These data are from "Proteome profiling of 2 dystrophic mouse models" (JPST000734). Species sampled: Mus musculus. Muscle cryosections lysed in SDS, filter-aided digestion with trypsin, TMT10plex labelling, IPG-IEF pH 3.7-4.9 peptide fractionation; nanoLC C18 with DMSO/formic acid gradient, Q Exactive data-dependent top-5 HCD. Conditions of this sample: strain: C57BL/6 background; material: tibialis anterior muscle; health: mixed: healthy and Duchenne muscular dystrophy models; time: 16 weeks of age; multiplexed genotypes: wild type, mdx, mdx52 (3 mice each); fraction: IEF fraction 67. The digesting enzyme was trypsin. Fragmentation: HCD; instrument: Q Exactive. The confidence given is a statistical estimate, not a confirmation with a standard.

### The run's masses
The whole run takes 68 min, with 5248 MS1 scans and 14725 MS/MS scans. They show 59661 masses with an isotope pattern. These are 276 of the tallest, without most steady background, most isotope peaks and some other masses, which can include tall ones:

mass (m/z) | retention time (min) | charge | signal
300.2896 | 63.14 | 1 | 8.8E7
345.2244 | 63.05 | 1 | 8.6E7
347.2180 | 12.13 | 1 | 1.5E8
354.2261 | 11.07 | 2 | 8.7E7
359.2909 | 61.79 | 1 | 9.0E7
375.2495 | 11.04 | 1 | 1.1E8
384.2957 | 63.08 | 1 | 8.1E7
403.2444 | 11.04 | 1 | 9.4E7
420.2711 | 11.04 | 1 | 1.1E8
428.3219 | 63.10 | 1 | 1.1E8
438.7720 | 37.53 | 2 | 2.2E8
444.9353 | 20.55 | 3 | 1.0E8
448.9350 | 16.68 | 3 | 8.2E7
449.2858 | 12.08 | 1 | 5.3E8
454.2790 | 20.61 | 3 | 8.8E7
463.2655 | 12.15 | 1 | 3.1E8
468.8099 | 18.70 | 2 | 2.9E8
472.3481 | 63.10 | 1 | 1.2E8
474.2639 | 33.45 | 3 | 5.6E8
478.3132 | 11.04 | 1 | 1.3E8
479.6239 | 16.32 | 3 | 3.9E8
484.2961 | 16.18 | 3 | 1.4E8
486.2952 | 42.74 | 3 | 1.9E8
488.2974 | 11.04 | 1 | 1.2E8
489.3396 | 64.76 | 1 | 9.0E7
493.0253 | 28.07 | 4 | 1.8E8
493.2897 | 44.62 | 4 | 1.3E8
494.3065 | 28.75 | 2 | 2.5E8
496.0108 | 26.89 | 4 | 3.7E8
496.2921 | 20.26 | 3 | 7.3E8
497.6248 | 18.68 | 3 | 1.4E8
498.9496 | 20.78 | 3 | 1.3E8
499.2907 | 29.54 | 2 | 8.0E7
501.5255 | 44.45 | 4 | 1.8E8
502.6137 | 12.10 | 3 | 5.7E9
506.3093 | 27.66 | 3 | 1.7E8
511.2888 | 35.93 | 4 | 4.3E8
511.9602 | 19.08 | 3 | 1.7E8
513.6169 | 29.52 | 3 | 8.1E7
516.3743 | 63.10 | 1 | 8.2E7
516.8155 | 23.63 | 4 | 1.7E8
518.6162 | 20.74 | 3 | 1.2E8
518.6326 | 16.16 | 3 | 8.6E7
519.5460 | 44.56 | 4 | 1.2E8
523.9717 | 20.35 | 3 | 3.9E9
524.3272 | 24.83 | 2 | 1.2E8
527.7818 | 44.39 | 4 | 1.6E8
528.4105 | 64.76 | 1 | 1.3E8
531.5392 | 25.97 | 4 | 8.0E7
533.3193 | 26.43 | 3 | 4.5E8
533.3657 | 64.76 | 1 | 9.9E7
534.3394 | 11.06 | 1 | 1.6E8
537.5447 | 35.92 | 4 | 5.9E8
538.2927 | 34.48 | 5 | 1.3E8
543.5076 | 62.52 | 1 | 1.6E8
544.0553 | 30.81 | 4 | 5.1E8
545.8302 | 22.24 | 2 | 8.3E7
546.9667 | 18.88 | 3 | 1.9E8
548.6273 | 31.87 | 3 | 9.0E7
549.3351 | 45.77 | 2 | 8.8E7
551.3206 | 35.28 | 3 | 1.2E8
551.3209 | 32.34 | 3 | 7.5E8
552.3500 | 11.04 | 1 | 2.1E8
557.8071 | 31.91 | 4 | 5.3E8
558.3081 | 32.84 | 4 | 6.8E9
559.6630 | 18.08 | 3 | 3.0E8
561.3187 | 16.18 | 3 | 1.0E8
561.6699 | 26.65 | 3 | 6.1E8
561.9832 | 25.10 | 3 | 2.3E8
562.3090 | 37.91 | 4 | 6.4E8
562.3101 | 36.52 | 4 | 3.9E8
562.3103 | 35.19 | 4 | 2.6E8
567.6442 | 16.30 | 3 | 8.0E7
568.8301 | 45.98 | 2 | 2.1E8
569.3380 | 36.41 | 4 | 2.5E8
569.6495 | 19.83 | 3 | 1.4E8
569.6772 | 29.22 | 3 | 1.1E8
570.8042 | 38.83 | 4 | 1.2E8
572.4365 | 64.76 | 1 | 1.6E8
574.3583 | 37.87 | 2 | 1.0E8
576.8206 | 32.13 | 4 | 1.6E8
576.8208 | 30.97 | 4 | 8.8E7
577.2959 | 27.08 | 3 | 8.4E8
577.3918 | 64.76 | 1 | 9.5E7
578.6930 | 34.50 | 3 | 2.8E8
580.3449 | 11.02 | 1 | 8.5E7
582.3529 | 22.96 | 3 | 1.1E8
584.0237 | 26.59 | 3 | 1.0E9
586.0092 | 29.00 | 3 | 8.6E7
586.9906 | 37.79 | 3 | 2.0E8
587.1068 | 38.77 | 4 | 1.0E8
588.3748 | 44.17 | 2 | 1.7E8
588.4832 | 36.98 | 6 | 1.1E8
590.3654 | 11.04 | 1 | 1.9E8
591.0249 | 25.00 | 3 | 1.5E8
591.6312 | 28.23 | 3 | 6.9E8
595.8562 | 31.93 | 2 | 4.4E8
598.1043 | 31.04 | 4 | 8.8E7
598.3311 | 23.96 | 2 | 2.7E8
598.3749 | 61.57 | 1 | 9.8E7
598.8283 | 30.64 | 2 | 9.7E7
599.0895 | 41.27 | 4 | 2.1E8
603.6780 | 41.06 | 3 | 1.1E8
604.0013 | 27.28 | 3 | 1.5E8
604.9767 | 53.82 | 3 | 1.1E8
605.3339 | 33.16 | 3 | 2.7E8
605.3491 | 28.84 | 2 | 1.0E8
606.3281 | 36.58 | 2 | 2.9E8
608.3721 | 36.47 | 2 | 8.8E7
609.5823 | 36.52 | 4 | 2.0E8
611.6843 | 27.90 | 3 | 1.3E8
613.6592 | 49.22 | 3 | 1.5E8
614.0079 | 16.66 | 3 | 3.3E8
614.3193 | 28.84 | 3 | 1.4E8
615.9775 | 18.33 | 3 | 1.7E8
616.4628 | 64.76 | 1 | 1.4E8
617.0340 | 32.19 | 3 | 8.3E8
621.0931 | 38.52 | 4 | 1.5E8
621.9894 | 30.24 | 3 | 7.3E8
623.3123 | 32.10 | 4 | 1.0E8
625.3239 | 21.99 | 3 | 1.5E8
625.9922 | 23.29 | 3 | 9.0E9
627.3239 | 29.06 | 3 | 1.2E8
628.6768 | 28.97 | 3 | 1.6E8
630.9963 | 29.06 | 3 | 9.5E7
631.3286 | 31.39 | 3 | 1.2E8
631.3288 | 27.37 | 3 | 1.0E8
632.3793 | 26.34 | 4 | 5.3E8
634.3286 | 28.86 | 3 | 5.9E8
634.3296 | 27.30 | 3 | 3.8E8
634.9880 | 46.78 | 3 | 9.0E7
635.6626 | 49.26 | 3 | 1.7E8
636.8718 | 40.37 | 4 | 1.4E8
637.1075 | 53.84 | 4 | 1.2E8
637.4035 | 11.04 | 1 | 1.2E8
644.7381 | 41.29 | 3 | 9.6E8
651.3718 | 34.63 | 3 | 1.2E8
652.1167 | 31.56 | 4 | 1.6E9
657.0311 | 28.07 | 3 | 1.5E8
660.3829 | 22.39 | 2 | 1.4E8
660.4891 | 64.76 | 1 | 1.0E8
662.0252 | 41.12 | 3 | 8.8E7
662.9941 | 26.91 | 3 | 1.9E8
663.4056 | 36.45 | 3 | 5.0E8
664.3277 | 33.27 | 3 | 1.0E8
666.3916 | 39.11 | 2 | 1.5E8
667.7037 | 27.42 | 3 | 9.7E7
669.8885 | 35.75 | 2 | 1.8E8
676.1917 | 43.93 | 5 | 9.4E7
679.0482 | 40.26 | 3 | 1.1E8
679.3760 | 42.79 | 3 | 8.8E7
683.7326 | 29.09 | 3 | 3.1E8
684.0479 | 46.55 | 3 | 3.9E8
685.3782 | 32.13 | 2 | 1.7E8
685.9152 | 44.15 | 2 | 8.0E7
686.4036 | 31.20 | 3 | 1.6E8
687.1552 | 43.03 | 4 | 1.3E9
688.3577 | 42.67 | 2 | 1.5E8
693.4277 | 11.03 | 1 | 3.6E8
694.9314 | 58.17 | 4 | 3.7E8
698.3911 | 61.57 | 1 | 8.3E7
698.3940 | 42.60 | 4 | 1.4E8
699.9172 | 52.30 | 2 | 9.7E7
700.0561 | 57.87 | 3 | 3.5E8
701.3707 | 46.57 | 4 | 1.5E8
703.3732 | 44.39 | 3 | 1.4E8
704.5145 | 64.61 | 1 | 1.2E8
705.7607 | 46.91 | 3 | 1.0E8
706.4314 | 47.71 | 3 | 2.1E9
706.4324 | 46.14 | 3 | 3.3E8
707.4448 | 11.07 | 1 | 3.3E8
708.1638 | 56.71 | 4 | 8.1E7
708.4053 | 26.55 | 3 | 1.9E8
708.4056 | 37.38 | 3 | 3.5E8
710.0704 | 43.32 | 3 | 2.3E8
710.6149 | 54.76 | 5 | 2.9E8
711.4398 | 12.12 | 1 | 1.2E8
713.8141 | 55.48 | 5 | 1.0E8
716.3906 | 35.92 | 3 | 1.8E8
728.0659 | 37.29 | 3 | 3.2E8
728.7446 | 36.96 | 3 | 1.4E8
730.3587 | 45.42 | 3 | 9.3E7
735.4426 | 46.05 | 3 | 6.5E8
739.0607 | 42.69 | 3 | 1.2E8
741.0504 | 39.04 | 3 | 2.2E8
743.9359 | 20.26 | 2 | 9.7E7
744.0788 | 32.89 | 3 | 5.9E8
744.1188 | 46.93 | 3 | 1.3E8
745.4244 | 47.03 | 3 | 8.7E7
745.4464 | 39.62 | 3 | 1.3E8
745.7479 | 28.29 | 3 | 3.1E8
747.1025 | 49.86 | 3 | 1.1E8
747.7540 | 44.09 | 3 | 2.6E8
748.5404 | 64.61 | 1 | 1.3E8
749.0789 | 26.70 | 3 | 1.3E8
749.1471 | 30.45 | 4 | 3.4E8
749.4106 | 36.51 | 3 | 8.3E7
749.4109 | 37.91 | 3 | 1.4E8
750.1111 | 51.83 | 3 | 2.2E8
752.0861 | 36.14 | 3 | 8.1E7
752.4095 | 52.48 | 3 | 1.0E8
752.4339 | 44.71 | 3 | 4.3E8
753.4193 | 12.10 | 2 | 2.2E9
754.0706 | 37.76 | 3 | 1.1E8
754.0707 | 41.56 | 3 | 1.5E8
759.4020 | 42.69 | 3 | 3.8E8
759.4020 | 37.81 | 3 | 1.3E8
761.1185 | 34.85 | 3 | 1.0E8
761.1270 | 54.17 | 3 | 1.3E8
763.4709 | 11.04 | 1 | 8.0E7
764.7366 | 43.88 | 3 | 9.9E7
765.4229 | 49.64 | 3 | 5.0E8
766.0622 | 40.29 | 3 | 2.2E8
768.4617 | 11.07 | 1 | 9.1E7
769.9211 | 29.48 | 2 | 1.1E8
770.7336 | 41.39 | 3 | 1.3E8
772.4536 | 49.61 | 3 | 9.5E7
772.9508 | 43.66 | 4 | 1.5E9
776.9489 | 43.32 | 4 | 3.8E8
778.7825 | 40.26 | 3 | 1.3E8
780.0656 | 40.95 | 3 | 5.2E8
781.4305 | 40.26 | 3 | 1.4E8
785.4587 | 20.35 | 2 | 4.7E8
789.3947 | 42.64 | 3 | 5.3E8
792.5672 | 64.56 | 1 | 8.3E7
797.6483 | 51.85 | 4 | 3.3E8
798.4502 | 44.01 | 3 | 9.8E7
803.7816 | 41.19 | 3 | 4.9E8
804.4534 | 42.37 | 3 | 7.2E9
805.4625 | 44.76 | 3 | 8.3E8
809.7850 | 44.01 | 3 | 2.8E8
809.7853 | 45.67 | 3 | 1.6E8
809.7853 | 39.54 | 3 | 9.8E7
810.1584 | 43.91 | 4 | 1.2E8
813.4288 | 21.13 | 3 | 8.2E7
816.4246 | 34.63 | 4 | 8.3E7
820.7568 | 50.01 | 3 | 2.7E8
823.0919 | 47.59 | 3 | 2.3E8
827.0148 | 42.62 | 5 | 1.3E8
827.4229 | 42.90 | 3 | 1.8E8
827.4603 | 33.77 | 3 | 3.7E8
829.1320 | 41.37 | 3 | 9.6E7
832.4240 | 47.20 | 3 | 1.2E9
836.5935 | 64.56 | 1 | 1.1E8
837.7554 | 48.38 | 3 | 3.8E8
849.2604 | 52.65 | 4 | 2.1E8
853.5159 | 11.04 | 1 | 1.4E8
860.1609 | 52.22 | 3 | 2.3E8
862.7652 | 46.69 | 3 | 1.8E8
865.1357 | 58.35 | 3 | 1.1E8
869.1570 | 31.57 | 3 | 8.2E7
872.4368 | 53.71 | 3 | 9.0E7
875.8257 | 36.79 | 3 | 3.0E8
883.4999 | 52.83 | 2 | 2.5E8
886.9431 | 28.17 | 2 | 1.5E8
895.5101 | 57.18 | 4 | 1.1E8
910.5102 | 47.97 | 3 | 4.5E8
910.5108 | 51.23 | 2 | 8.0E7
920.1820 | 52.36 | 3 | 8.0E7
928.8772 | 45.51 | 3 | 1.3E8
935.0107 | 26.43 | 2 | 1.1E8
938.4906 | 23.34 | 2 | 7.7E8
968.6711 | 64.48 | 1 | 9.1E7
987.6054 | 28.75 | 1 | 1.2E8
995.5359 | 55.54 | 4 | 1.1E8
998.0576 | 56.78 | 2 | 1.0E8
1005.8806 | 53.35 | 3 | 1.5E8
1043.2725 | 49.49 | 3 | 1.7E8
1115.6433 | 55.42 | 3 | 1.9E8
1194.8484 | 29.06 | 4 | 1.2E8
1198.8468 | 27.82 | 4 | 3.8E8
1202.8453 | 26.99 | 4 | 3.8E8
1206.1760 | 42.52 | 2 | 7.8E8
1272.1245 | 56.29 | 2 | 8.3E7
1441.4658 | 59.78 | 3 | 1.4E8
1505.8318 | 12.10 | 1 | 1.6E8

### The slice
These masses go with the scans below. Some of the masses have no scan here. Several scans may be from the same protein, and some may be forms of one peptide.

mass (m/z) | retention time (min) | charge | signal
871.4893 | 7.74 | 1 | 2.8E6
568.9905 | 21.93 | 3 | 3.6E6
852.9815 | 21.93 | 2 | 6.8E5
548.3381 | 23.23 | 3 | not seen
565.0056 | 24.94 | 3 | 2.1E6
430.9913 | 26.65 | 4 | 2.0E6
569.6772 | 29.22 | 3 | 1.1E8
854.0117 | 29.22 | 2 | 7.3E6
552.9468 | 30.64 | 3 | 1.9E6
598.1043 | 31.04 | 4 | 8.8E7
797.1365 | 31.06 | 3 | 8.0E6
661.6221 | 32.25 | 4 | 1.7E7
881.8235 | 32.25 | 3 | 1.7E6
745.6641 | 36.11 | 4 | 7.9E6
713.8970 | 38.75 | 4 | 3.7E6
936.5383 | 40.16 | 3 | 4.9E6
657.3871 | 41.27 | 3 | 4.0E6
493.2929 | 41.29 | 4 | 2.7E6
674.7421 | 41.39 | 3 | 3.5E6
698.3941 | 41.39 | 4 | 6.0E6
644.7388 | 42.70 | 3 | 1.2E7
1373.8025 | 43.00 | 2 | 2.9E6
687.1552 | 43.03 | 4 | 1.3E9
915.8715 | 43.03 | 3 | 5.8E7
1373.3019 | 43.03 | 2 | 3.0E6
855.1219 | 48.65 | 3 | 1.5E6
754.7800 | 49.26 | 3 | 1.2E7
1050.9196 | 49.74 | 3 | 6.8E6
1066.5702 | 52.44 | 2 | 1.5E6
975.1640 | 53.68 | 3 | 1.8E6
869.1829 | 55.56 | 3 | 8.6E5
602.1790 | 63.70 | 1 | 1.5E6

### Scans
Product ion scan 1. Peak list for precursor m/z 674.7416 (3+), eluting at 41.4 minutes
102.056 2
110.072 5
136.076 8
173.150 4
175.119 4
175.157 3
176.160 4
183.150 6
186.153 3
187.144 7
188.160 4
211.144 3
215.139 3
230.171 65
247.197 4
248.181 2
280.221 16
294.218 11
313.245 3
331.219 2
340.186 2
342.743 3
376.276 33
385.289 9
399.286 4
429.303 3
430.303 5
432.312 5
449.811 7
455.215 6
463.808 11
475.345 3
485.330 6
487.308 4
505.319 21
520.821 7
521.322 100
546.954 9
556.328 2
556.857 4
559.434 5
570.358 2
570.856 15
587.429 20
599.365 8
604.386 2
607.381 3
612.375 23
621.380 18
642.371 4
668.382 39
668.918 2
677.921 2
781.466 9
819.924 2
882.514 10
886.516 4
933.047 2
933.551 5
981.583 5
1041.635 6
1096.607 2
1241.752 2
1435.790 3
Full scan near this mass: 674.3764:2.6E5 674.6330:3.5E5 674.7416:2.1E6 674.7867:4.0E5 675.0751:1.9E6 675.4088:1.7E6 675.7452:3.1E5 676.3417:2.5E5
Fragment ions: 376.276 = y1, 505.319 = y2, 668.382 = y3, 781.466 = y4, 882.514 = y5, 981.583 = y6, 1096.607 = y7, 1435.790 = y10, 587.429 = b1, 294.218 = b1++, 342.743 = b2++, 399.286 = b3++, 463.808 = b4++, 1041.635 = b5, 521.322 = b5++, 570.856 = b6++, 1241.752 = b7, 621.380 = b7++, 677.921 = b8++, 487.308 = y2-H2O, 612.375 = b7-H2O++, 668.918 = b8-H2O++, 559.434 = a1, 183.150 = PI-CO internal, 187.144 = TI-CO internal, 211.144 = PI internal, 215.139 = TI internal, 340.186 = PIE internal, 455.215 = PIED internal, 102.056 = imm(E), 136.076 = imm(Y), 230.171 = whole tag
Peptide candidates:
  (tmt)-K(tmt)PIEDVTIYEK(tmt): 99%
From: Titin (Ttn, A2ASS6)

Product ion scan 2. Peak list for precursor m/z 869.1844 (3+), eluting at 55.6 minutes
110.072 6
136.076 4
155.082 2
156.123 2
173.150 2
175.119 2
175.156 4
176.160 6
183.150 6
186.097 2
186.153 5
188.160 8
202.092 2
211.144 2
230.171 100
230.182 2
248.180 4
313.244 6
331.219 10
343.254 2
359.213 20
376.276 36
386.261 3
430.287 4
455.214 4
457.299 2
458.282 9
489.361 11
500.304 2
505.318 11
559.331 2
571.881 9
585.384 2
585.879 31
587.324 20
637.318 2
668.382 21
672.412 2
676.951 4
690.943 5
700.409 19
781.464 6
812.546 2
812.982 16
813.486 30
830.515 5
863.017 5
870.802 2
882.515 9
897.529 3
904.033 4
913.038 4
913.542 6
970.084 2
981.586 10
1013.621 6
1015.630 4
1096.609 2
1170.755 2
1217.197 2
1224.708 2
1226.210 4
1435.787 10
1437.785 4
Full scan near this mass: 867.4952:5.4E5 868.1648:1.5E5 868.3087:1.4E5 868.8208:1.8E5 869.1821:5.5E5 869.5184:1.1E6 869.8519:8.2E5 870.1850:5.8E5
Against scan 1, this peptide measures about 583.33 Da heavier. Recurring here: that scan's y1, y2, y3, y4, y5, y6, y7 and y10. Moved by the same mass, divided by the ion's charge: that scan's b1 to 1170.755 (b6 here), b1++ to 585.879 (b6++ here), b3++ to 690.943 (b8++ here), b5++ to 812.982 (b10++ here), b7++ to 913.038 (b12++ here).
Fragment ions: 376.276 = y1, 505.318 = y2, 668.382 = y3, 781.464 = y4, 882.515 = y5, 981.586 = y6, 1096.609 = y7, 1435.787 = y10, 359.213 = b1, 458.282 = b2, 587.324 = b3, 700.409 = b4, 813.486 = b5, 1170.755 = b6, 585.879 = b6++, 690.943 = b8++, 812.982 = b10++, 913.038 = b12++, 904.033 = b12-H2O++, 331.219 = a1, 430.287 = a2, 559.331 = a3, 672.412 = a4, 183.150 = PI-CO internal, 211.144 = PI internal, 455.214 = PIED internal, 136.076 = imm(Y), 230.171 = whole tag, 913.542 = b12++ isotope
Peptide candidates:
  (tmt)-EVELLK(tmt)PIEDVTIYEK(tmt): 99%
From: Titin (Ttn, A2ASS6)

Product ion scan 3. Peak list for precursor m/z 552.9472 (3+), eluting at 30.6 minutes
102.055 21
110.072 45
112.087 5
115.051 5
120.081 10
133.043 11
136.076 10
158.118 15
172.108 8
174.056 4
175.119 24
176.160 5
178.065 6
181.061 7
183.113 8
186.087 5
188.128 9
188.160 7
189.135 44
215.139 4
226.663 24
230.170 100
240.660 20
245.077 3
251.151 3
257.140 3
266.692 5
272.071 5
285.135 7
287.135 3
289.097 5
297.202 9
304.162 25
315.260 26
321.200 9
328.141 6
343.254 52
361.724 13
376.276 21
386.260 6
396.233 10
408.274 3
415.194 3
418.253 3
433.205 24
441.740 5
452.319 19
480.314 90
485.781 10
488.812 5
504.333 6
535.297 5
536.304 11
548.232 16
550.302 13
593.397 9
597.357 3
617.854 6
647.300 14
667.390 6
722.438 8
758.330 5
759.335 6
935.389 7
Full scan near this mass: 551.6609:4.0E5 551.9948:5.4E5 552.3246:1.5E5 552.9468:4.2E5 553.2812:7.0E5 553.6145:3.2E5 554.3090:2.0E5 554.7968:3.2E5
Fragment ions: 189.135 = y1, 304.162 = y2, 433.205 = y3, 548.232 = y4, 647.300 = y5, 935.389 = y7, 343.254 = b1, 480.314 = b2, 240.660 = b2++, 593.397 = b3, 297.202 = b3++, 722.438 = b4, 361.724 = b4++, 441.740 = b5++, 172.108 = y1-NH3, 287.135 = y2-NH3, 415.194 = y3-H2O, 758.330 = y6-NH3, 315.260 = a1, 452.319 = a2, 245.077 = DE internal, 251.151 = HL internal, 289.097 = C(cam)Q internal, 102.055 = imm(E), 110.072 = imm(H), 133.043 = imm(C(cam)), 230.170 = whole tag
Peptide candidates:
  (tmt)-IHLEC(cam)QVDEDR(me): 70%
  (tmt)-IHLEC(cam)QVDED(me)R: 15%
The doubt is over which residue is modified.
From: Titin (Ttn, A2ASS6)

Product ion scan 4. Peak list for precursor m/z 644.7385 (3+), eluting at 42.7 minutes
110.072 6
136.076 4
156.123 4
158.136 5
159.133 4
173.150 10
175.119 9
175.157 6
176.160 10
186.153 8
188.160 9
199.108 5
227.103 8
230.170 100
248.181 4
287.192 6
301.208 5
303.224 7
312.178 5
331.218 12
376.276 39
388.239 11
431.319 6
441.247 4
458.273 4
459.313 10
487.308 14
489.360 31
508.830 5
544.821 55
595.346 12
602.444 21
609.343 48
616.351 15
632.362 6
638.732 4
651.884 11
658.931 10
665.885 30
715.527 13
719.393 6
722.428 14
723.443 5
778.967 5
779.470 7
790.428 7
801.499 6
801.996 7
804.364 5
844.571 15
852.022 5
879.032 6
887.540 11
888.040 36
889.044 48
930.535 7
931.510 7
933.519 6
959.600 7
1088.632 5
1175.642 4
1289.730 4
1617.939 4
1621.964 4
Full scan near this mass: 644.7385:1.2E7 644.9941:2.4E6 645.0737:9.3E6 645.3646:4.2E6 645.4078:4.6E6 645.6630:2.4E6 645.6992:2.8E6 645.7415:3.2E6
Fragment ions: 376.276 = y1, 489.360 = y2, 602.444 = y3, 715.527 = y4, 844.571 = y5, 959.600 = y6, 658.931 = y7++, 801.499 = y10++, 331.218 = b1, 388.239 = b2, 487.308 = b3, 616.351 = b4, 1088.632 = b6, 544.821 = b6++, 609.343 = b7++, 665.885 = b8++, 722.428 = b9++, 778.967 = b10++, 303.224 = a1, 459.313 = a3, 638.732 = precursor-H2O+++, 230.170 = whole tag, 779.470 = b10++ isotope, 801.996 = y10++ isotope
Peptide candidates:
  (tmt)-TGVEK(tmt)DEIILK(tmt): 99%
From: Titin (Ttn, A2ASS6)

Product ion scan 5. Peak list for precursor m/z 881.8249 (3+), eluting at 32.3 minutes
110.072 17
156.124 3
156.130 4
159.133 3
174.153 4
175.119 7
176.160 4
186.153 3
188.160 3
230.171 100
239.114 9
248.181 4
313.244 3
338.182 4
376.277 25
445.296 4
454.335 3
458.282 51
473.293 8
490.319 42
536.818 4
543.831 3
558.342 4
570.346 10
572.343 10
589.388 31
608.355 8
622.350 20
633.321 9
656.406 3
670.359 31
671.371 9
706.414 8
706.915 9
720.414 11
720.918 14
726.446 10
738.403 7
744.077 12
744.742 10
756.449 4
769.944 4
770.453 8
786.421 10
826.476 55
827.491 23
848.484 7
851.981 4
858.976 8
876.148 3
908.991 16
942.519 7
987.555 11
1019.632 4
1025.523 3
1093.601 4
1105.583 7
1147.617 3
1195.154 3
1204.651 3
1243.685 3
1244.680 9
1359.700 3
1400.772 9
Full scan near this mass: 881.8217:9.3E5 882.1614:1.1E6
Fragment ions: 376.277 = y1, 490.319 = y2, 589.388 = y3, 726.446 = y4, 827.491 = y5, 942.519 = y6, 1105.583 = y7, 1204.651 = y8, 1400.772 = y10, 987.555 = y13++, 1093.601 = y15++, 458.282 = b1, 670.359 = b3, 1243.685 = b6, 622.350 = b6++, 720.414 = b8++, 769.944 = b9++, 908.991 = b11++, 473.293 = y2-NH3, 876.148 = precursor-NH3+++, 239.114 = TH internal, 338.182 = THV internal, 445.296 = SK(tmt) internal, 786.421 = PDSK(tmt)E internal, 110.072 = imm(H), 230.171 = whole tag, 720.918 = b8++ isotope
Peptide candidates:
  (tmt)-K(succ)PDSK(tmt)EPVVYDTHVNK(tmt): 90%
From: Titin (Ttn, A2ASS6)

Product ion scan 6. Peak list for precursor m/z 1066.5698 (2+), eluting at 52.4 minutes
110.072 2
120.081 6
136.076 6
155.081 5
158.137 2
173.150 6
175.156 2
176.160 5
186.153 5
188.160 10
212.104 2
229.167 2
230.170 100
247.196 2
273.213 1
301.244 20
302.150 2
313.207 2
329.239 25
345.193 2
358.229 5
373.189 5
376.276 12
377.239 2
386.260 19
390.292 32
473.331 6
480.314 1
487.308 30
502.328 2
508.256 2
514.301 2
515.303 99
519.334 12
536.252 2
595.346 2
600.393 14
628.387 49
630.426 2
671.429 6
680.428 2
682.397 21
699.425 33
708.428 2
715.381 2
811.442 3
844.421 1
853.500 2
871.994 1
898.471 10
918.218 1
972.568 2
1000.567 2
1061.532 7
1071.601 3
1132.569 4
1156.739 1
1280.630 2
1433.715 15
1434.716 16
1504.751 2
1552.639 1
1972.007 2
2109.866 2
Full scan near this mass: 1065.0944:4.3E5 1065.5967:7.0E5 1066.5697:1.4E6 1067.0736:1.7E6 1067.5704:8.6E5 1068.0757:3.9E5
Fragment ions: 376.276 = y1, 519.334 = y2, 682.397 = y3, 811.442 = y4, 898.471 = y5, 1061.532 = y6, 1132.569 = y7, 1433.715 = y10, 1504.751 = y11, 329.239 = b1, 386.260 = b2, 515.303 = b3, 628.387 = b4, 699.425 = b5, 853.500 = b7, 1000.567 = b8, 1071.601 = b9, 301.244 = a1, 487.308 = a3, 600.393 = a4, 671.429 = a5, 972.568 = a8, 155.081 = PG internal, 302.150 = PGF internal, 373.189 = APGF internal, 536.252 = PGFAY internal, 120.081 = imm(F), 136.076 = imm(Y), 230.170 = whole tag, 1434.716 = y10 isotope
Peptide candidates:
  (tmt)-VGEIAPGFAYSEYE(me)K(tmt): 90%
From: Titin (Ttn, A2ASS6)

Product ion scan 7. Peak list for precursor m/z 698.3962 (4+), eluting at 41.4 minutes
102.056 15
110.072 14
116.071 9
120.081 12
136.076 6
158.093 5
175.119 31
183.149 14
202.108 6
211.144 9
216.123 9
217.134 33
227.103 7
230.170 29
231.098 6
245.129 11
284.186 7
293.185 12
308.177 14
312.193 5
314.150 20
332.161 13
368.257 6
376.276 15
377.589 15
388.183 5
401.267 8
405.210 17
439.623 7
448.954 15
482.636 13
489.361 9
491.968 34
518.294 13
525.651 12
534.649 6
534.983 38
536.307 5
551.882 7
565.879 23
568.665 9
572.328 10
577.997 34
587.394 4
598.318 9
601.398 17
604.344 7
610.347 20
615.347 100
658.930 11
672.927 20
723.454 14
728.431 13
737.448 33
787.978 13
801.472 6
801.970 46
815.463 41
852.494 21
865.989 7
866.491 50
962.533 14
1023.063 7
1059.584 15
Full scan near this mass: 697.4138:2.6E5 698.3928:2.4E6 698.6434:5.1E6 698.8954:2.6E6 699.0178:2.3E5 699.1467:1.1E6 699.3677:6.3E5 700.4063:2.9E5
Fragment ions: 175.119 = y1, 405.210 = y3, 518.294 = y4, 615.347 = y5, 308.177 = y5++, 728.431 = y6, 815.463 = y7, 962.533 = y8, 1059.584 = y9, 565.879 = b4++, 377.589 = b4+++, 601.398 = b5++, 401.267 = b5+++, 672.927 = b6++, 448.954 = b6+++, 737.448 = b7++, 491.968 = b7+++, 801.970 = b8++, 534.983 = b8+++, 866.491 = b9++, 577.997 = b9+++, 610.347 = b10+++, 158.093 = y1-NH3, 388.183 = y3-NH3, 598.318 = y5-NH3, 1023.063 = b12-H2O++, 183.149 = LP-CO internal, 211.144 = LP internal, 217.134 = PF-CO internal, 227.103 = EP internal, 231.098 = TE internal, 245.129 = PF internal, 312.193 = PLT internal, 314.150 = PFS-H2O internal, 332.161 = PFS internal, 102.056 = imm(E), 120.081 = imm(F), 230.170 = whole tag
Peptide candidates:
  (tmt)-K(tmt)K(tmt)GEAE(me)EEEPFSLPLTER: 85%
From: Titin (Ttn, A2ASS6)

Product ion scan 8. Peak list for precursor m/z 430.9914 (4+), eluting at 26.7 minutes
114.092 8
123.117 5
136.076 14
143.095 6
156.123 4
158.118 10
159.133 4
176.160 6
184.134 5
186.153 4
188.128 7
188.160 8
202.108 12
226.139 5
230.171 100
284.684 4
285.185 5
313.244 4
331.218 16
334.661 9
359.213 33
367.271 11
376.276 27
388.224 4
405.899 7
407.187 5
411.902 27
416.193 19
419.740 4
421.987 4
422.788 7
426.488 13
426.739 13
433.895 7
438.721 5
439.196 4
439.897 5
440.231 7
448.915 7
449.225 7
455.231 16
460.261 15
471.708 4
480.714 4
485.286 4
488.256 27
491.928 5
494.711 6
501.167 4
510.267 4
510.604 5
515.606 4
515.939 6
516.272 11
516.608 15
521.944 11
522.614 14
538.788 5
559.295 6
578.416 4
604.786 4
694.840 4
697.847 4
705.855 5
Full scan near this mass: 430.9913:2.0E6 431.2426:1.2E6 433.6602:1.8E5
Fragment ions: 376.276 = y1, 367.271 = y2++, 388.224 = y5+++, 411.902 = y6+++, 359.213 = b1, 488.256 = b2, 559.295 = b3, 331.218 = a1, 460.261 = a2, 426.488 = precursor-H2O++++, 426.739 = precursor-NH3++++, 501.167 = AVYE(ca) internal, 136.076 = imm(Y), 230.171 = whole tag
Peptide candidates:
  (tmt)-EEAVYEK(tmt)K(tmt) plus a calcium ion in place of two protons (+37.947 Da), site not determined: 90%
From: Titin (Ttn, A2ASS6)

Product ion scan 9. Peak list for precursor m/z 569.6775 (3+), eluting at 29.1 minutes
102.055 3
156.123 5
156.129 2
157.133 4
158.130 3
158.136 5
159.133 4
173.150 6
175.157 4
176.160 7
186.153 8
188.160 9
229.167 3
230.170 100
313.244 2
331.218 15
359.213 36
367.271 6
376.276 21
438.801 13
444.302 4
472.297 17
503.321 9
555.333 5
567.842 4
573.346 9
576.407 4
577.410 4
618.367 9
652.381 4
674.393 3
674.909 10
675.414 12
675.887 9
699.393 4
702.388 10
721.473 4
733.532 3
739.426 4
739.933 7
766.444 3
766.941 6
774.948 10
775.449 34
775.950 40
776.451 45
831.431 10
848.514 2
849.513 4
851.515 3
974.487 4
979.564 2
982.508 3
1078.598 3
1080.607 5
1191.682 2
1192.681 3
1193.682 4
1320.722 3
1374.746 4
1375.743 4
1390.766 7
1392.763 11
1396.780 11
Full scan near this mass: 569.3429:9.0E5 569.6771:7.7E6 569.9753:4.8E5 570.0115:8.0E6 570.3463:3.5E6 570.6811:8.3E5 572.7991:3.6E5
Fragment ions: 376.276 = y1, 733.532 = y2, 367.271 = y2++, 438.801 = y3++, 503.321 = y4++, 567.842 = y5++, 618.367 = y6++, 674.909 = y7++, 359.213 = b1, 472.297 = b2, 573.346 = b3, 702.388 = b4, 831.431 = b5, 974.487 = b6, 555.333 = b3-H2O, 331.218 = a1, 444.302 = a2, 674.393 = a4, 102.055 = imm(E), 230.170 = whole tag, 675.414 = y7++ isotope
Peptide candidates:
  (tmt)-ELTEEE(me)K(tmt)K(tmt): 90%
From: Titin (Ttn, A2ASS6)

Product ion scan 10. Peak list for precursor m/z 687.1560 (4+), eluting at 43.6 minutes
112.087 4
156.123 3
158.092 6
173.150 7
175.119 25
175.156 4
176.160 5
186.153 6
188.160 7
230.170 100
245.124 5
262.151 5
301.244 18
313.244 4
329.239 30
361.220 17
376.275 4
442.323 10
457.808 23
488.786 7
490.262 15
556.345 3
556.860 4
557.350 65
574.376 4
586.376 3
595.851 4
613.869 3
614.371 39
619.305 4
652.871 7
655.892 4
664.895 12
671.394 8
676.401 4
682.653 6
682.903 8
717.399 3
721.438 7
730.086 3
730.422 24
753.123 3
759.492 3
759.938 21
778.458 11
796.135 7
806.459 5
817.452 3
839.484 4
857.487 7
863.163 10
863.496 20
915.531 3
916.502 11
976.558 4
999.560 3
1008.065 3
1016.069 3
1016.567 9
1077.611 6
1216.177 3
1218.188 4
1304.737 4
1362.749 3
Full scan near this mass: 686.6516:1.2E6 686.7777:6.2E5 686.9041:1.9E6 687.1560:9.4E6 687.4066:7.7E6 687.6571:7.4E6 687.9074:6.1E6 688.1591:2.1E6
Fragment ions: 175.119 = y1, 262.151 = y2, 361.220 = y3, 490.262 = y4, 619.305 = y5, 976.558 = y6, 488.786 = y6++, 1077.611 = y7, 595.851 = y8++, 1304.737 = y9, 652.871 = y9++, 759.938 = y11++, 817.452 = y12++, 916.502 = y14++, 730.422 = y15+++, 806.459 = y17+++, 329.239 = b1, 442.323 = b2, 557.350 = b3, 457.808 = b4++, 556.860 = b6++, 614.371 = b7++, 664.895 = b8++, 721.438 = b9++, 778.458 = b10++, 158.092 = y1-NH3, 245.124 = y2-NH3, 655.892 = b8-H2O++, 301.244 = a1, 682.653 = precursor-H2O++++, 682.903 = precursor-NH3++++, 586.376 = IDK(tmt) internal, 671.394 = DK(tmt)PT internal, 717.399 = TK(tmt)EE internal, 112.087 = imm(R-NH3), 230.170 = whole tag
Peptide candidates:
  (tmt)-VIDK(tmt)PTDTLNITK(tmt)EEVSR: 99%
From: Titin (Ttn, A2ASS6)

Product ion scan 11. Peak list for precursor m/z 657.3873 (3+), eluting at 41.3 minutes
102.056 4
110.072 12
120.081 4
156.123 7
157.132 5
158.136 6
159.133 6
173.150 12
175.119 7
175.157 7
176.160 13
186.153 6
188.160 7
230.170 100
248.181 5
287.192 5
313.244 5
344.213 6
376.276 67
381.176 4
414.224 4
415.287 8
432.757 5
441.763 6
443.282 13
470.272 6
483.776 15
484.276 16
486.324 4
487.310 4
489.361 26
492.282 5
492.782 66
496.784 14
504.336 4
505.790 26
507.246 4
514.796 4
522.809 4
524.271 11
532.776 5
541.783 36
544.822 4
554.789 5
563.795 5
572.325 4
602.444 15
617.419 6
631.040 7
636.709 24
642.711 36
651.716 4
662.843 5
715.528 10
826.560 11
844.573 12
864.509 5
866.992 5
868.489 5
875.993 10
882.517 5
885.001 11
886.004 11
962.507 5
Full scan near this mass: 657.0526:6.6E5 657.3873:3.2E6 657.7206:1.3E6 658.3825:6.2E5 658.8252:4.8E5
Compared with scan 4, this peptide measures about 37.95 Da heavier. The peaks in common include scan 4's b3, b6++, y1, y2, y3 and y4. Shifted by that mass: scan 4's y5 to 882.517.
Fragment ions: 376.276 = y1, 489.361 = y2, 602.444 = y3, 715.528 = y4, 882.517 = y5, 441.763 = y5++, 487.310 = b3, 544.822 = b6++, 864.509 = y5-H2O, 432.757 = y5-H2O++, 651.716 = precursor-NH3+++, 102.056 = imm(E), 230.170 = whole tag
Peptide candidates:
  (tmt)-TGVEK(tmt)DEIILK(tmt) plus a calcium ion in place of two protons (+37.947 Da), site not determined: 90%
From: Titin (Ttn, A2ASS6)

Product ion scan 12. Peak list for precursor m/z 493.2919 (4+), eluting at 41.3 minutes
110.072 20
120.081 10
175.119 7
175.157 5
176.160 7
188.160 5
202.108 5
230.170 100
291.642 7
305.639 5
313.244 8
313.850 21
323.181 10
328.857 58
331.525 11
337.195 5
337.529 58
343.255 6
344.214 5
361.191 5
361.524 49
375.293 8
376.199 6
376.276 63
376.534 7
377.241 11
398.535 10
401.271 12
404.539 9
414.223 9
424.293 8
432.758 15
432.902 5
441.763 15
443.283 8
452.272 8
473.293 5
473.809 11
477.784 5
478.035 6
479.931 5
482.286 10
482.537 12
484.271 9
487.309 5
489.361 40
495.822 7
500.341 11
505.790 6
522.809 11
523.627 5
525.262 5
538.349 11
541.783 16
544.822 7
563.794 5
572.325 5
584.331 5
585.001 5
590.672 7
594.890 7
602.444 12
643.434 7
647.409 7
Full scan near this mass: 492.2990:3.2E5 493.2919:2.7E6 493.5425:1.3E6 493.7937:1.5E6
The same neutral mass as scan 11, at another charge and at about the same time. Shared peaks include that scan's b3, b6++, y1, y2, y3 and y5++.
Fragment ions: 376.276 = y1, 489.361 = y2, 602.444 = y3, 441.763 = y5++, 452.272 = y7+++, 487.309 = b3, 544.822 = b6++, 432.758 = y5-H2O++, 230.170 = whole tag
Peptide candidates:
  (tmt)-TGVEK(tmt)DEIILK(tmt), carrying a calcium ion in place of two protons (+37.947 Da) at an undetermined site: 90%
From: Titin (Ttn, A2ASS6)

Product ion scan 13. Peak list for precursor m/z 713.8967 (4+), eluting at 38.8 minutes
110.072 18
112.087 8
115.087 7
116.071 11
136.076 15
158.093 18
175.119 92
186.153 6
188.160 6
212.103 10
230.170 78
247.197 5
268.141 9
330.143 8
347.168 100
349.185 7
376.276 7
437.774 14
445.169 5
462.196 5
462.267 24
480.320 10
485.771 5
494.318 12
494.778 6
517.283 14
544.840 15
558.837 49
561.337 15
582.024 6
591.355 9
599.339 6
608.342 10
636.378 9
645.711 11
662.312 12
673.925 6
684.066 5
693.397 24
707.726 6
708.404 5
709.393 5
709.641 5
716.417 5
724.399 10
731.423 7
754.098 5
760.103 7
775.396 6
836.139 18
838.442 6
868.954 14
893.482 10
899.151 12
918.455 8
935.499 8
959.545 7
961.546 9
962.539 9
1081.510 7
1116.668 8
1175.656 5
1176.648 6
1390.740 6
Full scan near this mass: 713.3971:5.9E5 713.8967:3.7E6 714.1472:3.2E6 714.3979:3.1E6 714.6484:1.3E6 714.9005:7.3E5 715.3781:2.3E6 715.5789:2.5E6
Fragment ions: 175.119 = y1, 347.168 = y3, 462.196 = y4, 662.312 = y6, 775.396 = y7, 918.455 = y8, 1081.510 = y9, 868.954 = y13++, 517.283 = b3, 437.774 = b4++, 494.318 = b5++, 1116.668 = b6, 558.837 = b6++, 591.355 = b10+++, 645.711 = b11+++, 693.397 = b12+++, 760.103 = b14+++, 836.139 = b16+++, 893.482 = b18+++, 158.093 = y1-NH3, 330.143 = y3-NH3, 445.169 = y4-NH3, 959.545 = b11-NH3++, 709.393 = precursor-H2O++++, 709.641 = precursor-NH3++++, 112.087 = imm(R-NH3), 136.076 = imm(Y), 230.170 = whole tag
Peptide candidates:
  (tmt)-GTEK(tmt)LEPSNK(tmt)YE(me)ISIDGDR: 90%
From: Titin (Ttn, A2ASS6)

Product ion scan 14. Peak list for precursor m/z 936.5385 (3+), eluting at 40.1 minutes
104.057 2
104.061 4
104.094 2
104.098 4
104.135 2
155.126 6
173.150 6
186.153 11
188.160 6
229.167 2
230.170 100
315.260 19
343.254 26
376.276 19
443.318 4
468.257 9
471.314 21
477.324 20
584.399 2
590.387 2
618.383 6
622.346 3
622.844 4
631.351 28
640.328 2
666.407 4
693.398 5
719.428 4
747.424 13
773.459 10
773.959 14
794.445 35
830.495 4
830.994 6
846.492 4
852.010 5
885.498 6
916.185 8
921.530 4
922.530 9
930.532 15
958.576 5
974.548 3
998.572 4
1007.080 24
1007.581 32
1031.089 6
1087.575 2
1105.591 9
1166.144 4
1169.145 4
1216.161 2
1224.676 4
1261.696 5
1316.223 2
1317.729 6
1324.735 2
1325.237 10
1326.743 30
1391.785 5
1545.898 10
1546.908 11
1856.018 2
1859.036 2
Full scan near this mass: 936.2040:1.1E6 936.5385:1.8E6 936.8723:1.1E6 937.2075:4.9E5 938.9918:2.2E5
Fragment ions: 376.276 = y1, 477.324 = y2, 693.398 = y4, 794.445 = y5, 1105.591 = y8, 1261.696 = y9, 631.351 = y9++, 343.254 = b1, 471.314 = b2, 618.383 = b3, 747.424 = b4, 846.492 = b5, 974.548 = b6, 666.407 = b7++, 1545.898 = b9, 773.459 = b9++, 1007.080 = b13++, 1216.161 = b17++, 1087.575 = y8-H2O, 622.346 = y9-H2O++, 998.572 = b13-NH3++, 315.260 = a1, 443.318 = a2, 590.387 = a3, 719.428 = a4, 930.532 = precursor-NH3+++, 468.257 = VDRP internal, 230.170 = whole tag, 622.844 = y9-H2O++ isotope, 773.959 = b9++ isotope, 1007.581 = b13++ isotope, 1546.908 = b9 isotope
Peptide candidates:
  (tmt)-LQFEVQK(tmt)VDRPVDTSETK(tmt) picked at isotope +1: 99%
From: Titin (Ttn, A2ASS6)

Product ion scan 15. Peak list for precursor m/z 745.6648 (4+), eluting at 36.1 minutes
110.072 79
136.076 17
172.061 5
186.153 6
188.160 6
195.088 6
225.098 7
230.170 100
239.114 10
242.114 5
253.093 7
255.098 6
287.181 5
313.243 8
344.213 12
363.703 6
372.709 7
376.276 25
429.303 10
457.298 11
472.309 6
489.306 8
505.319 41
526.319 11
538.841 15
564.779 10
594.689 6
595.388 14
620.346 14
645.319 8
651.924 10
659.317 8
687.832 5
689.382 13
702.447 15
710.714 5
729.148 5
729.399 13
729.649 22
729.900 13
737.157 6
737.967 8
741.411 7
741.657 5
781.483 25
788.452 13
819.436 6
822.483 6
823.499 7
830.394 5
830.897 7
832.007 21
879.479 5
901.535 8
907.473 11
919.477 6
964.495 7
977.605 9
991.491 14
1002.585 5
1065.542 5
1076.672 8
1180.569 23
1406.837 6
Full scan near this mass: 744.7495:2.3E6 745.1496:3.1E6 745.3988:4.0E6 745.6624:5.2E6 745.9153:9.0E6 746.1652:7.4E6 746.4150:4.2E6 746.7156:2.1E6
Fragment ions: 376.276 = y1, 505.319 = y2, 620.346 = y3, 977.605 = y4, 489.306 = y4++, 1076.672 = y5, 538.841 = y5++, 595.388 = y6++, 651.924 = y7++, 702.447 = y8++, 737.967 = y9++, 781.483 = y10++, 832.007 = y11++, 372.709 = b4++, 907.473 = b5, 964.495 = b6, 1065.542 = b7, 1180.569 = b8, 659.317 = b9++, 823.499 = y11-NH3++, 363.703 = b4-H2O++, 830.394 = b13-H2O++, 879.479 = a5, 741.411 = precursor-NH3++++, 225.098 = DH-CO internal, 239.114 = HT internal, 253.093 = DH internal, 110.072 = imm(H), 136.076 = imm(Y), 230.170 = whole tag, 741.657 = precursor-NH3++++ isotope, 830.897 = b13-H2O++ isotope
Peptide candidates:
  (tmt)-ATNK(succ)YGTDHTSATLIVK(tmt)DEK(tmt): 90%
From: Titin (Ttn, A2ASS6)

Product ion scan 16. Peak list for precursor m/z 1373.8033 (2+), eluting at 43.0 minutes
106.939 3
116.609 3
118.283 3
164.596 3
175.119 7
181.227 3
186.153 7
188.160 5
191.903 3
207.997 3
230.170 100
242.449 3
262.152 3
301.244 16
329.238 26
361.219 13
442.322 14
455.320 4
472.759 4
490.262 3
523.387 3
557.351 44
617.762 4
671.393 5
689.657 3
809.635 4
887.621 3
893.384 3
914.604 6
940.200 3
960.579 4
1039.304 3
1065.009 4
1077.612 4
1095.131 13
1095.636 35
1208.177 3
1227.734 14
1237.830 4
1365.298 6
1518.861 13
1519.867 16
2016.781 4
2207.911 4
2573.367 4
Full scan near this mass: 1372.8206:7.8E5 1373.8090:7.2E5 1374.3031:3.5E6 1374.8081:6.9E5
Fragment ions: 175.119 = y1, 262.152 = y2, 361.219 = y3, 490.262 = y4, 1077.612 = y7, 1518.861 = y11, 1095.131 = y15++, 329.238 = b1, 442.322 = b2, 557.351 = b3, 914.604 = b4, 1227.734 = b7, 301.244 = a1, 455.320 = K(tmt)P internal, 671.393 = DK(tmt)PT internal, 230.170 = whole tag, 1095.636 = y15++ isotope, 1519.867 = y11 isotope
Peptide candidates:
  (tmt)-VIDK(tmt)PTDTLNITK(tmt)EEVSR picked at isotope +1: 99%
From: Titin (Ttn, A2ASS6)

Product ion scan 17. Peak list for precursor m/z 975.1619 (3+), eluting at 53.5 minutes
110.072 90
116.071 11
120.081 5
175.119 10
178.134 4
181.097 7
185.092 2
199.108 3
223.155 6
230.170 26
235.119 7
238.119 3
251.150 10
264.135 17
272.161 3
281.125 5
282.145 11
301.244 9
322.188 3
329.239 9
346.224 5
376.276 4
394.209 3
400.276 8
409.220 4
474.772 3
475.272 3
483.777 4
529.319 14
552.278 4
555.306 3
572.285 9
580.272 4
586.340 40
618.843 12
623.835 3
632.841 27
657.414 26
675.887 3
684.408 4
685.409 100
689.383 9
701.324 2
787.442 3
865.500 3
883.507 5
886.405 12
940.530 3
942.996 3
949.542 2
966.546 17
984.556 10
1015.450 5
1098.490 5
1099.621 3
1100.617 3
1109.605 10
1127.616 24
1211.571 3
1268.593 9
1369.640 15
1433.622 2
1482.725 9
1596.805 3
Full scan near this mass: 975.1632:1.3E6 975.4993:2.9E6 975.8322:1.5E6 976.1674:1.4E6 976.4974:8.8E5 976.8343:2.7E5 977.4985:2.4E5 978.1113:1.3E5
Fragment ions: 175.119 = y1, 322.188 = y2, 409.220 = y3, 572.285 = y4, 701.324 = y5, 886.405 = y7, 1015.450 = y8, 329.239 = b1, 400.276 = b2, 529.319 = b3, 586.340 = b4, 685.409 = b5, 883.507 = b7, 984.556 = b8, 1127.616 = b9, 632.841 = b10++, 689.383 = b11++, 1098.490 = y9-CH4SO, 1211.571 = y10-CH4SO, 1268.593 = y11-CH4SO, 1369.640 = y12-CH4SO, 1482.725 = y13-CH4SO, 865.500 = b7-H2O, 966.546 = b8-H2O, 1109.605 = b9-H2O, 623.835 = b10-H2O++, 787.442 = b13-H2O++, 301.244 = a1, 657.414 = a5, 1099.621 = a9, 181.097 = PT-H2O internal, 199.108 = PT internal, 223.155 = HL-CO internal, 251.150 = HL internal, 272.161 = LTG internal, 281.125 = E(me)H internal, 394.209 = E(me)HL internal, 580.272 = PTTE(me)H internal, 110.072 = imm(H), 120.081 = imm(F), 230.170 = whole tag, 1100.617 = a9 isotope
Peptide candidates:
  (tmt)-VAEGVPTTE(me)HLLTGLM(ox)EGQEYSFR: 90%
From: Titin (Ttn, A2ASS6)

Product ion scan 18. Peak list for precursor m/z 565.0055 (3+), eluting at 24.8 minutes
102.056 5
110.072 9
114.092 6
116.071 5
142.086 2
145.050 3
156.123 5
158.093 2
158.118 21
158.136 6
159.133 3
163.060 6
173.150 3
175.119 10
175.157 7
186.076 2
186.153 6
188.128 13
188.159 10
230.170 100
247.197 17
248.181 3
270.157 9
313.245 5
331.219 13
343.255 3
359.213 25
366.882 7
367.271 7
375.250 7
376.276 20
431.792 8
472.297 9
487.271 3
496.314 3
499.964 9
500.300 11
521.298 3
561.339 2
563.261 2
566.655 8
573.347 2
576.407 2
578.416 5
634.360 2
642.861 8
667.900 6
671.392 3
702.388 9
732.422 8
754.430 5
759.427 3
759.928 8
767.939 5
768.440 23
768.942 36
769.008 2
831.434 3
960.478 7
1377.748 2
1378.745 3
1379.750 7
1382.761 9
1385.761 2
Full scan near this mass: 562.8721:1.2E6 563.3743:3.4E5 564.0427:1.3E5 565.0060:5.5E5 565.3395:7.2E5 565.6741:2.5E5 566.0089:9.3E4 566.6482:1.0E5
Compared with scan 9, this peptide measures about 14.02 Da lighter. Recurring here: scan 9's b1, b2, b3, b4, b5, y1 and y2++. Moved by the same mass, divided by the ion's charge: scan 9's b6 to 960.478, y3++ to 431.792, y4++ to 496.314, y7++ to 667.900.
Fragment ions: 376.276 = y1, 367.271 = y2++, 431.792 = y3++, 496.314 = y4++, 667.900 = y7++, 359.213 = b1, 472.297 = b2, 573.347 = b3, 702.388 = b4, 831.434 = b5, 960.478 = b6, 331.219 = a1, 102.056 = imm(E), 230.170 = whole tag
Peptide candidates:
  (tmt)-ELTEEEK(tmt)K(tmt): 99%
From: Titin (Ttn, A2ASS6)

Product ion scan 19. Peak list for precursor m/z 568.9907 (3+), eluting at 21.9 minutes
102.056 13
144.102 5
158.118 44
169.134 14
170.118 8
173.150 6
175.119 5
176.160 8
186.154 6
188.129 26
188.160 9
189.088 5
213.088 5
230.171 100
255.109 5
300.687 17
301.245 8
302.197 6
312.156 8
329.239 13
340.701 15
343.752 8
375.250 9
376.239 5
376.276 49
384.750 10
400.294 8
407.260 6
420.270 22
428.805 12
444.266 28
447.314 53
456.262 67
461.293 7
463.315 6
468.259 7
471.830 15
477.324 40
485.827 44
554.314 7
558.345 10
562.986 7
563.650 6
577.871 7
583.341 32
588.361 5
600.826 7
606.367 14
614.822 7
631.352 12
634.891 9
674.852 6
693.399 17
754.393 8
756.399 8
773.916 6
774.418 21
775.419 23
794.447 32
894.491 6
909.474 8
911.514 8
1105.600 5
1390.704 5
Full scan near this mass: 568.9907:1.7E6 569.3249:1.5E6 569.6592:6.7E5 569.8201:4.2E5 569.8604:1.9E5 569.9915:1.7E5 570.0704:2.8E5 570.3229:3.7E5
Fragment ions: 376.276 = y1, 477.324 = y2, 606.367 = y3, 693.399 = y4, 794.447 = y5, 909.474 = y6, 1105.600 = y8, 631.352 = y9++, 329.239 = b1, 444.266 = b2, 300.687 = b3++, 911.514 = b6, 456.262 = b6++, 614.822 = b9++, 588.361 = y3-H2O, 583.341 = b3-NH3, 340.701 = b4-NH3++, 894.491 = b6-NH3, 301.245 = a1, 562.986 = precursor-H2O+++, 312.156 = PVD internal, 468.259 = DRPV internal, 102.056 = imm(E), 230.171 = whole tag
Peptide candidates:
  (tmt)-VDRPVDTSETK(tmt): 99%
From: Titin (Ttn, A2ASS6)

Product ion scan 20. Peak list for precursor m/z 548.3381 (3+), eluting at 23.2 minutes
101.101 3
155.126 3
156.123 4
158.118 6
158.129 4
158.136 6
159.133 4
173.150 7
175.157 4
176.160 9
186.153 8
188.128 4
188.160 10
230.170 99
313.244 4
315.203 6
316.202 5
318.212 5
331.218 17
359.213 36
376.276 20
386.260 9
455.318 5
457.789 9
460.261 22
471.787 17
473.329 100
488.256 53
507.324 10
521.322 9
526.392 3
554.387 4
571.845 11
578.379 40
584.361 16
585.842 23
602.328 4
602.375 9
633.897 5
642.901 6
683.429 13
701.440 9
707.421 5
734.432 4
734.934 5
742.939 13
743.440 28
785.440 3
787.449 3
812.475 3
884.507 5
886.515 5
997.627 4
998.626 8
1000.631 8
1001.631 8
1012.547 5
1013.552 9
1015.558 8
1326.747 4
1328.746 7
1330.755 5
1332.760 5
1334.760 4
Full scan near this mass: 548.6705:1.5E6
Fragment ions: 376.276 = y1, 473.329 = y2, 602.375 = y3, 701.440 = y4, 578.379 = y6++, 642.901 = y7++, 359.213 = b1, 488.256 = b2, 471.787 = b4++, 521.322 = b5++, 585.842 = b6++, 455.318 = y2-H2O, 584.361 = y3-H2O, 683.429 = y4-H2O, 633.897 = y7-H2O++, 331.218 = a1, 460.261 = a2, 554.387 = PK(tmt)V internal, 230.170 = whole tag
Peptide candidates:
  (tmt)-EEPK(tmt)VEPK(tmt): 99%
From: Titin (Ttn, A2ASS6)

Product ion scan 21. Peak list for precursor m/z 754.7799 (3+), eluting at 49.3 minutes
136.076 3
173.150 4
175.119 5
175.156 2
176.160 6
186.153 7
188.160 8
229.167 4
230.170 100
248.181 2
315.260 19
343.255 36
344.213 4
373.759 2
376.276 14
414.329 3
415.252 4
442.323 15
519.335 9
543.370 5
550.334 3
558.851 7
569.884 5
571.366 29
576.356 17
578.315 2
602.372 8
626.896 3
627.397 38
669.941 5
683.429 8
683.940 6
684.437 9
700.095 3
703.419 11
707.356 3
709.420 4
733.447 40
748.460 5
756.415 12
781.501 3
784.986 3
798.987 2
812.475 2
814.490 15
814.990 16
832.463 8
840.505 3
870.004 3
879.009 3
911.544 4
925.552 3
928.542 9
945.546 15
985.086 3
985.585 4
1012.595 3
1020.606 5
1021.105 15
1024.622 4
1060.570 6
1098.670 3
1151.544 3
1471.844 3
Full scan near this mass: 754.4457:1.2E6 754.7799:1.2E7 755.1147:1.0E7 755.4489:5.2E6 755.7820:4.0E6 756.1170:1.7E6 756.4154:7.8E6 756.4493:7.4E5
Fragment ions: 376.276 = y1, 519.335 = y2, 343.255 = b1, 442.323 = b2, 571.366 = b3, 781.501 = b5, 569.884 = b6++, 627.397 = b7++, 683.940 = b8++, 748.460 = b9++, 798.987 = b10++, 602.372 = y3-CH4SO, 703.419 = y4-CH4SO, 832.463 = y5-CH4SO, 945.546 = y6-CH4SO, 1060.570 = y7-CH4SO, 315.260 = a1, 414.329 = a2, 543.370 = a3, 733.447 = precursor-CH4SO+++, 683.429 = PLK(tmt)D internal, 925.552 = PLK(tmt)DIE internal, 230.170 = whole tag, 684.437 = b8++ isotope
Peptide candidates:
  (tmt)-IVEPLK(tmt)DIETM(ox)E(me)K(tmt): 90%
From: Titin (Ttn, A2ASS6)

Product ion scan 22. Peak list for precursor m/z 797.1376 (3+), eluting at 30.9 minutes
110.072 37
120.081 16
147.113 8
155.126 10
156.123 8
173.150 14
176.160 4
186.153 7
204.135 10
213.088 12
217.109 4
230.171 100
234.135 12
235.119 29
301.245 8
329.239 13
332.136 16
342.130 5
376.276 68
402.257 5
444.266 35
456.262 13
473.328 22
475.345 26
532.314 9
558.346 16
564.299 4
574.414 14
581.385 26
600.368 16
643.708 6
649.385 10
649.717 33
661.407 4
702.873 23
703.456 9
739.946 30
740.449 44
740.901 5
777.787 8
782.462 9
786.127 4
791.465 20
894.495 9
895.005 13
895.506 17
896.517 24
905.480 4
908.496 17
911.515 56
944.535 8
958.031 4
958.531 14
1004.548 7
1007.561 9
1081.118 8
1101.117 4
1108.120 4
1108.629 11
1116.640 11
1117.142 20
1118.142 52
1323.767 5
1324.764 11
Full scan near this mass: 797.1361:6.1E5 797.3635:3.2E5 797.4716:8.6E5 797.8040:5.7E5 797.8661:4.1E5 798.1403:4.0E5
Compared with scan 19, the neutral mass is about 684.44 Da heavier. The peaks in common include that scan's b1, b2, b6, b6++ and y1.
Fragment ions: 376.276 = y1, 475.345 = y2, 574.414 = y3, 703.456 = y4, 581.385 = y6++, 739.946 = y9++, 649.385 = y13+++, 329.239 = b1, 444.266 = b2, 600.368 = b3, 911.515 = b6, 456.262 = b6++, 908.496 = b12++, 958.031 = b13++, 1007.561 = b14++, 894.495 = b6-NH3, 301.245 = a1, 791.465 = precursor-NH3+++, 230.171 = whole tag, 740.449 = y9++ isotope
Peptide candidates:
  (tmt)-VDRPVDTSETK(tmt)EVVK(tmt): 99%
From: Titin (Ttn, A2ASS6)

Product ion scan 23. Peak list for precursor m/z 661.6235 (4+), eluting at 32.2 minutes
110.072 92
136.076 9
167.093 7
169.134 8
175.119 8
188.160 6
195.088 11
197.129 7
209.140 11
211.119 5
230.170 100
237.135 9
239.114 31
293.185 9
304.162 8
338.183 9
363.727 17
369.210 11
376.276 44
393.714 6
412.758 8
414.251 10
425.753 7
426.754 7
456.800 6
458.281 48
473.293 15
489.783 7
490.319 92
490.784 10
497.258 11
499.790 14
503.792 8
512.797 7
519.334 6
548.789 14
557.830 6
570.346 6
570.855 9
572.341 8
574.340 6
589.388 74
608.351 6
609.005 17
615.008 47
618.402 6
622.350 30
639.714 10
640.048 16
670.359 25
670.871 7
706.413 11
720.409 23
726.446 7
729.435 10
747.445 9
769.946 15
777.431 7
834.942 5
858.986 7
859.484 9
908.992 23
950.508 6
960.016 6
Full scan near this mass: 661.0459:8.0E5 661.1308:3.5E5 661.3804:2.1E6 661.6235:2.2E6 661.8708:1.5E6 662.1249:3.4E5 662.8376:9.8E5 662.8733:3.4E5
The same neutral mass as scan 5, in a different charge state and at about the same time. The peaks in common include scan 5's b6++, b8++, b9++, b11++, y1, y2, y3 and y4.
Fragment ions: 376.276 = y1, 490.319 = y2, 589.388 = y3, 726.446 = y4, 363.727 = y4++, 414.251 = y5++, 458.281 = b1, 670.359 = b3, 557.830 = b5++, 622.350 = b6++, 670.871 = b7++, 720.409 = b8++, 769.946 = b9++, 908.992 = b11++, 473.293 = y2-NH3, 950.508 = b12-H2O++, 169.134 = PV-CO internal, 197.129 = PV internal, 209.140 = HV-CO internal, 211.119 = TH-CO internal, 237.135 = HV internal, 239.114 = TH internal, 338.183 = THV internal, 574.340 = SK(tmt)E internal, 110.072 = imm(H), 136.076 = imm(Y), 230.170 = whole tag
Peptide candidates:
  (tmt)-K(succ)PDSK(tmt)EPVVYDTHVNK(tmt): 90%
From: Titin (Ttn, A2ASS6)

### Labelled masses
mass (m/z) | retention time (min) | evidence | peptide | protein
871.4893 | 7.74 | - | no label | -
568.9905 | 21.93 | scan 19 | (tmt)-VDRPVDTSETK(tmt) | Ttn
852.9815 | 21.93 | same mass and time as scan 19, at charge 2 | (tmt)-VDRPVDTSETK(tmt) | Ttn
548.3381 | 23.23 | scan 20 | (tmt)-EEPK(tmt)VEPK(tmt) | Ttn
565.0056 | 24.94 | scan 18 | (tmt)-ELTEEEK(tmt)K(tmt) | Ttn
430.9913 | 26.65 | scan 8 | (tmt)-EEAVYEK(tmt)K(tmt) and a calcium ion in place of two protons (+37.947 Da), position not fixed by the fragments | Ttn
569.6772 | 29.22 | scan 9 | (tmt)-ELTEEE(me)K(tmt)K(tmt) | Ttn
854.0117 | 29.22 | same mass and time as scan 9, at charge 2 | (tmt)-ELTEEE(me)K(tmt)K(tmt) | Ttn
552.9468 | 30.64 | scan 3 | (tmt)-IHLEC(cam)QVDEDR(me) (site uncertain) | Ttn
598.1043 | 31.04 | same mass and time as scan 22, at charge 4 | (tmt)-VDRPVDTSETK(tmt)EVVK(tmt) | Ttn
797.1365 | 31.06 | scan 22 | (tmt)-VDRPVDTSETK(tmt)EVVK(tmt) | Ttn
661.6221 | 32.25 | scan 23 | (tmt)-K(succ)PDSK(tmt)EPVVYDTHVNK(tmt) | Ttn
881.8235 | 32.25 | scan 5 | (tmt)-K(succ)PDSK(tmt)EPVVYDTHVNK(tmt) | Ttn
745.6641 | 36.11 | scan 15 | (tmt)-ATNK(succ)YGTDHTSATLIVK(tmt)DEK(tmt) | Ttn
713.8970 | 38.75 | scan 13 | (tmt)-GTEK(tmt)LEPSNK(tmt)YE(me)ISIDGDR | Ttn
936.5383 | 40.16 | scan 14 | (tmt)-LQFEVQK(tmt)VDRPVDTSETK(tmt) picked at isotope +1 | Ttn
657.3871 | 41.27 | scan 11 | (tmt)-TGVEK(tmt)DEIILK(tmt) + a calcium ion in place of two protons (+37.947 Da) (site open) | Ttn
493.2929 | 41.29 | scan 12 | (tmt)-TGVEK(tmt)DEIILK(tmt) + a calcium ion in place of two protons (+37.947 Da) (site open) | Ttn
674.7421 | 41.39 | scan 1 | (tmt)-K(tmt)PIEDVTIYEK(tmt) | Ttn
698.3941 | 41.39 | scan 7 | (tmt)-K(tmt)K(tmt)GEAE(me)EEEPFSLPLTER | Ttn
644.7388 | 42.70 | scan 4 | (tmt)-TGVEK(tmt)DEIILK(tmt) | Ttn
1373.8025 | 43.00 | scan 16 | (tmt)-VIDK(tmt)PTDTLNITK(tmt)EEVSR picked at isotope +1 | Ttn
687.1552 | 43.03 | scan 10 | (tmt)-VIDK(tmt)PTDTLNITK(tmt)EEVSR | Ttn
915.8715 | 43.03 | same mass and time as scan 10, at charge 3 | (tmt)-VIDK(tmt)PTDTLNITK(tmt)EEVSR | Ttn
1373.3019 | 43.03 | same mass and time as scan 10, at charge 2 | (tmt)-VIDK(tmt)PTDTLNITK(tmt)EEVSR | Ttn
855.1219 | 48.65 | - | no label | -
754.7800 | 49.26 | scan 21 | (tmt)-IVEPLK(tmt)DIETM(ox)E(me)K(tmt) | Ttn
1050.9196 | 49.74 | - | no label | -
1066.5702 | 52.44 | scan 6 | (tmt)-VGEIAPGFAYSEYE(me)K(tmt) | Ttn
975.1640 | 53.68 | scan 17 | (tmt)-VAEGVPTTE(me)HLLTGLM(ox)EGQEYSFR | Ttn
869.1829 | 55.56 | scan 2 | (tmt)-EVELLK(tmt)PIEDVTIYEK(tmt) | Ttn
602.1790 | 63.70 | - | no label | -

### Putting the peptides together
- Scans 1, 2, 3, 4, 5, 6, 7, 8, 9, 10, 11, 12, 13, 14, 15, 16, 17, 18, 19, 20, 21, 22 and 23: 18 peptides of Titin (Ttn, A2ASS6). These scans cover residues 1204-1218, 1785-1804, 1963-1984, 2050-2057, 4549-4559, 9581-9599, 9947-9954, 12751-12758, 13185-13200, 13462-13472, 14525-14537, 15822-15845, 16525-16542, 17227-17244 and 17946-17961 of its 35213 residues.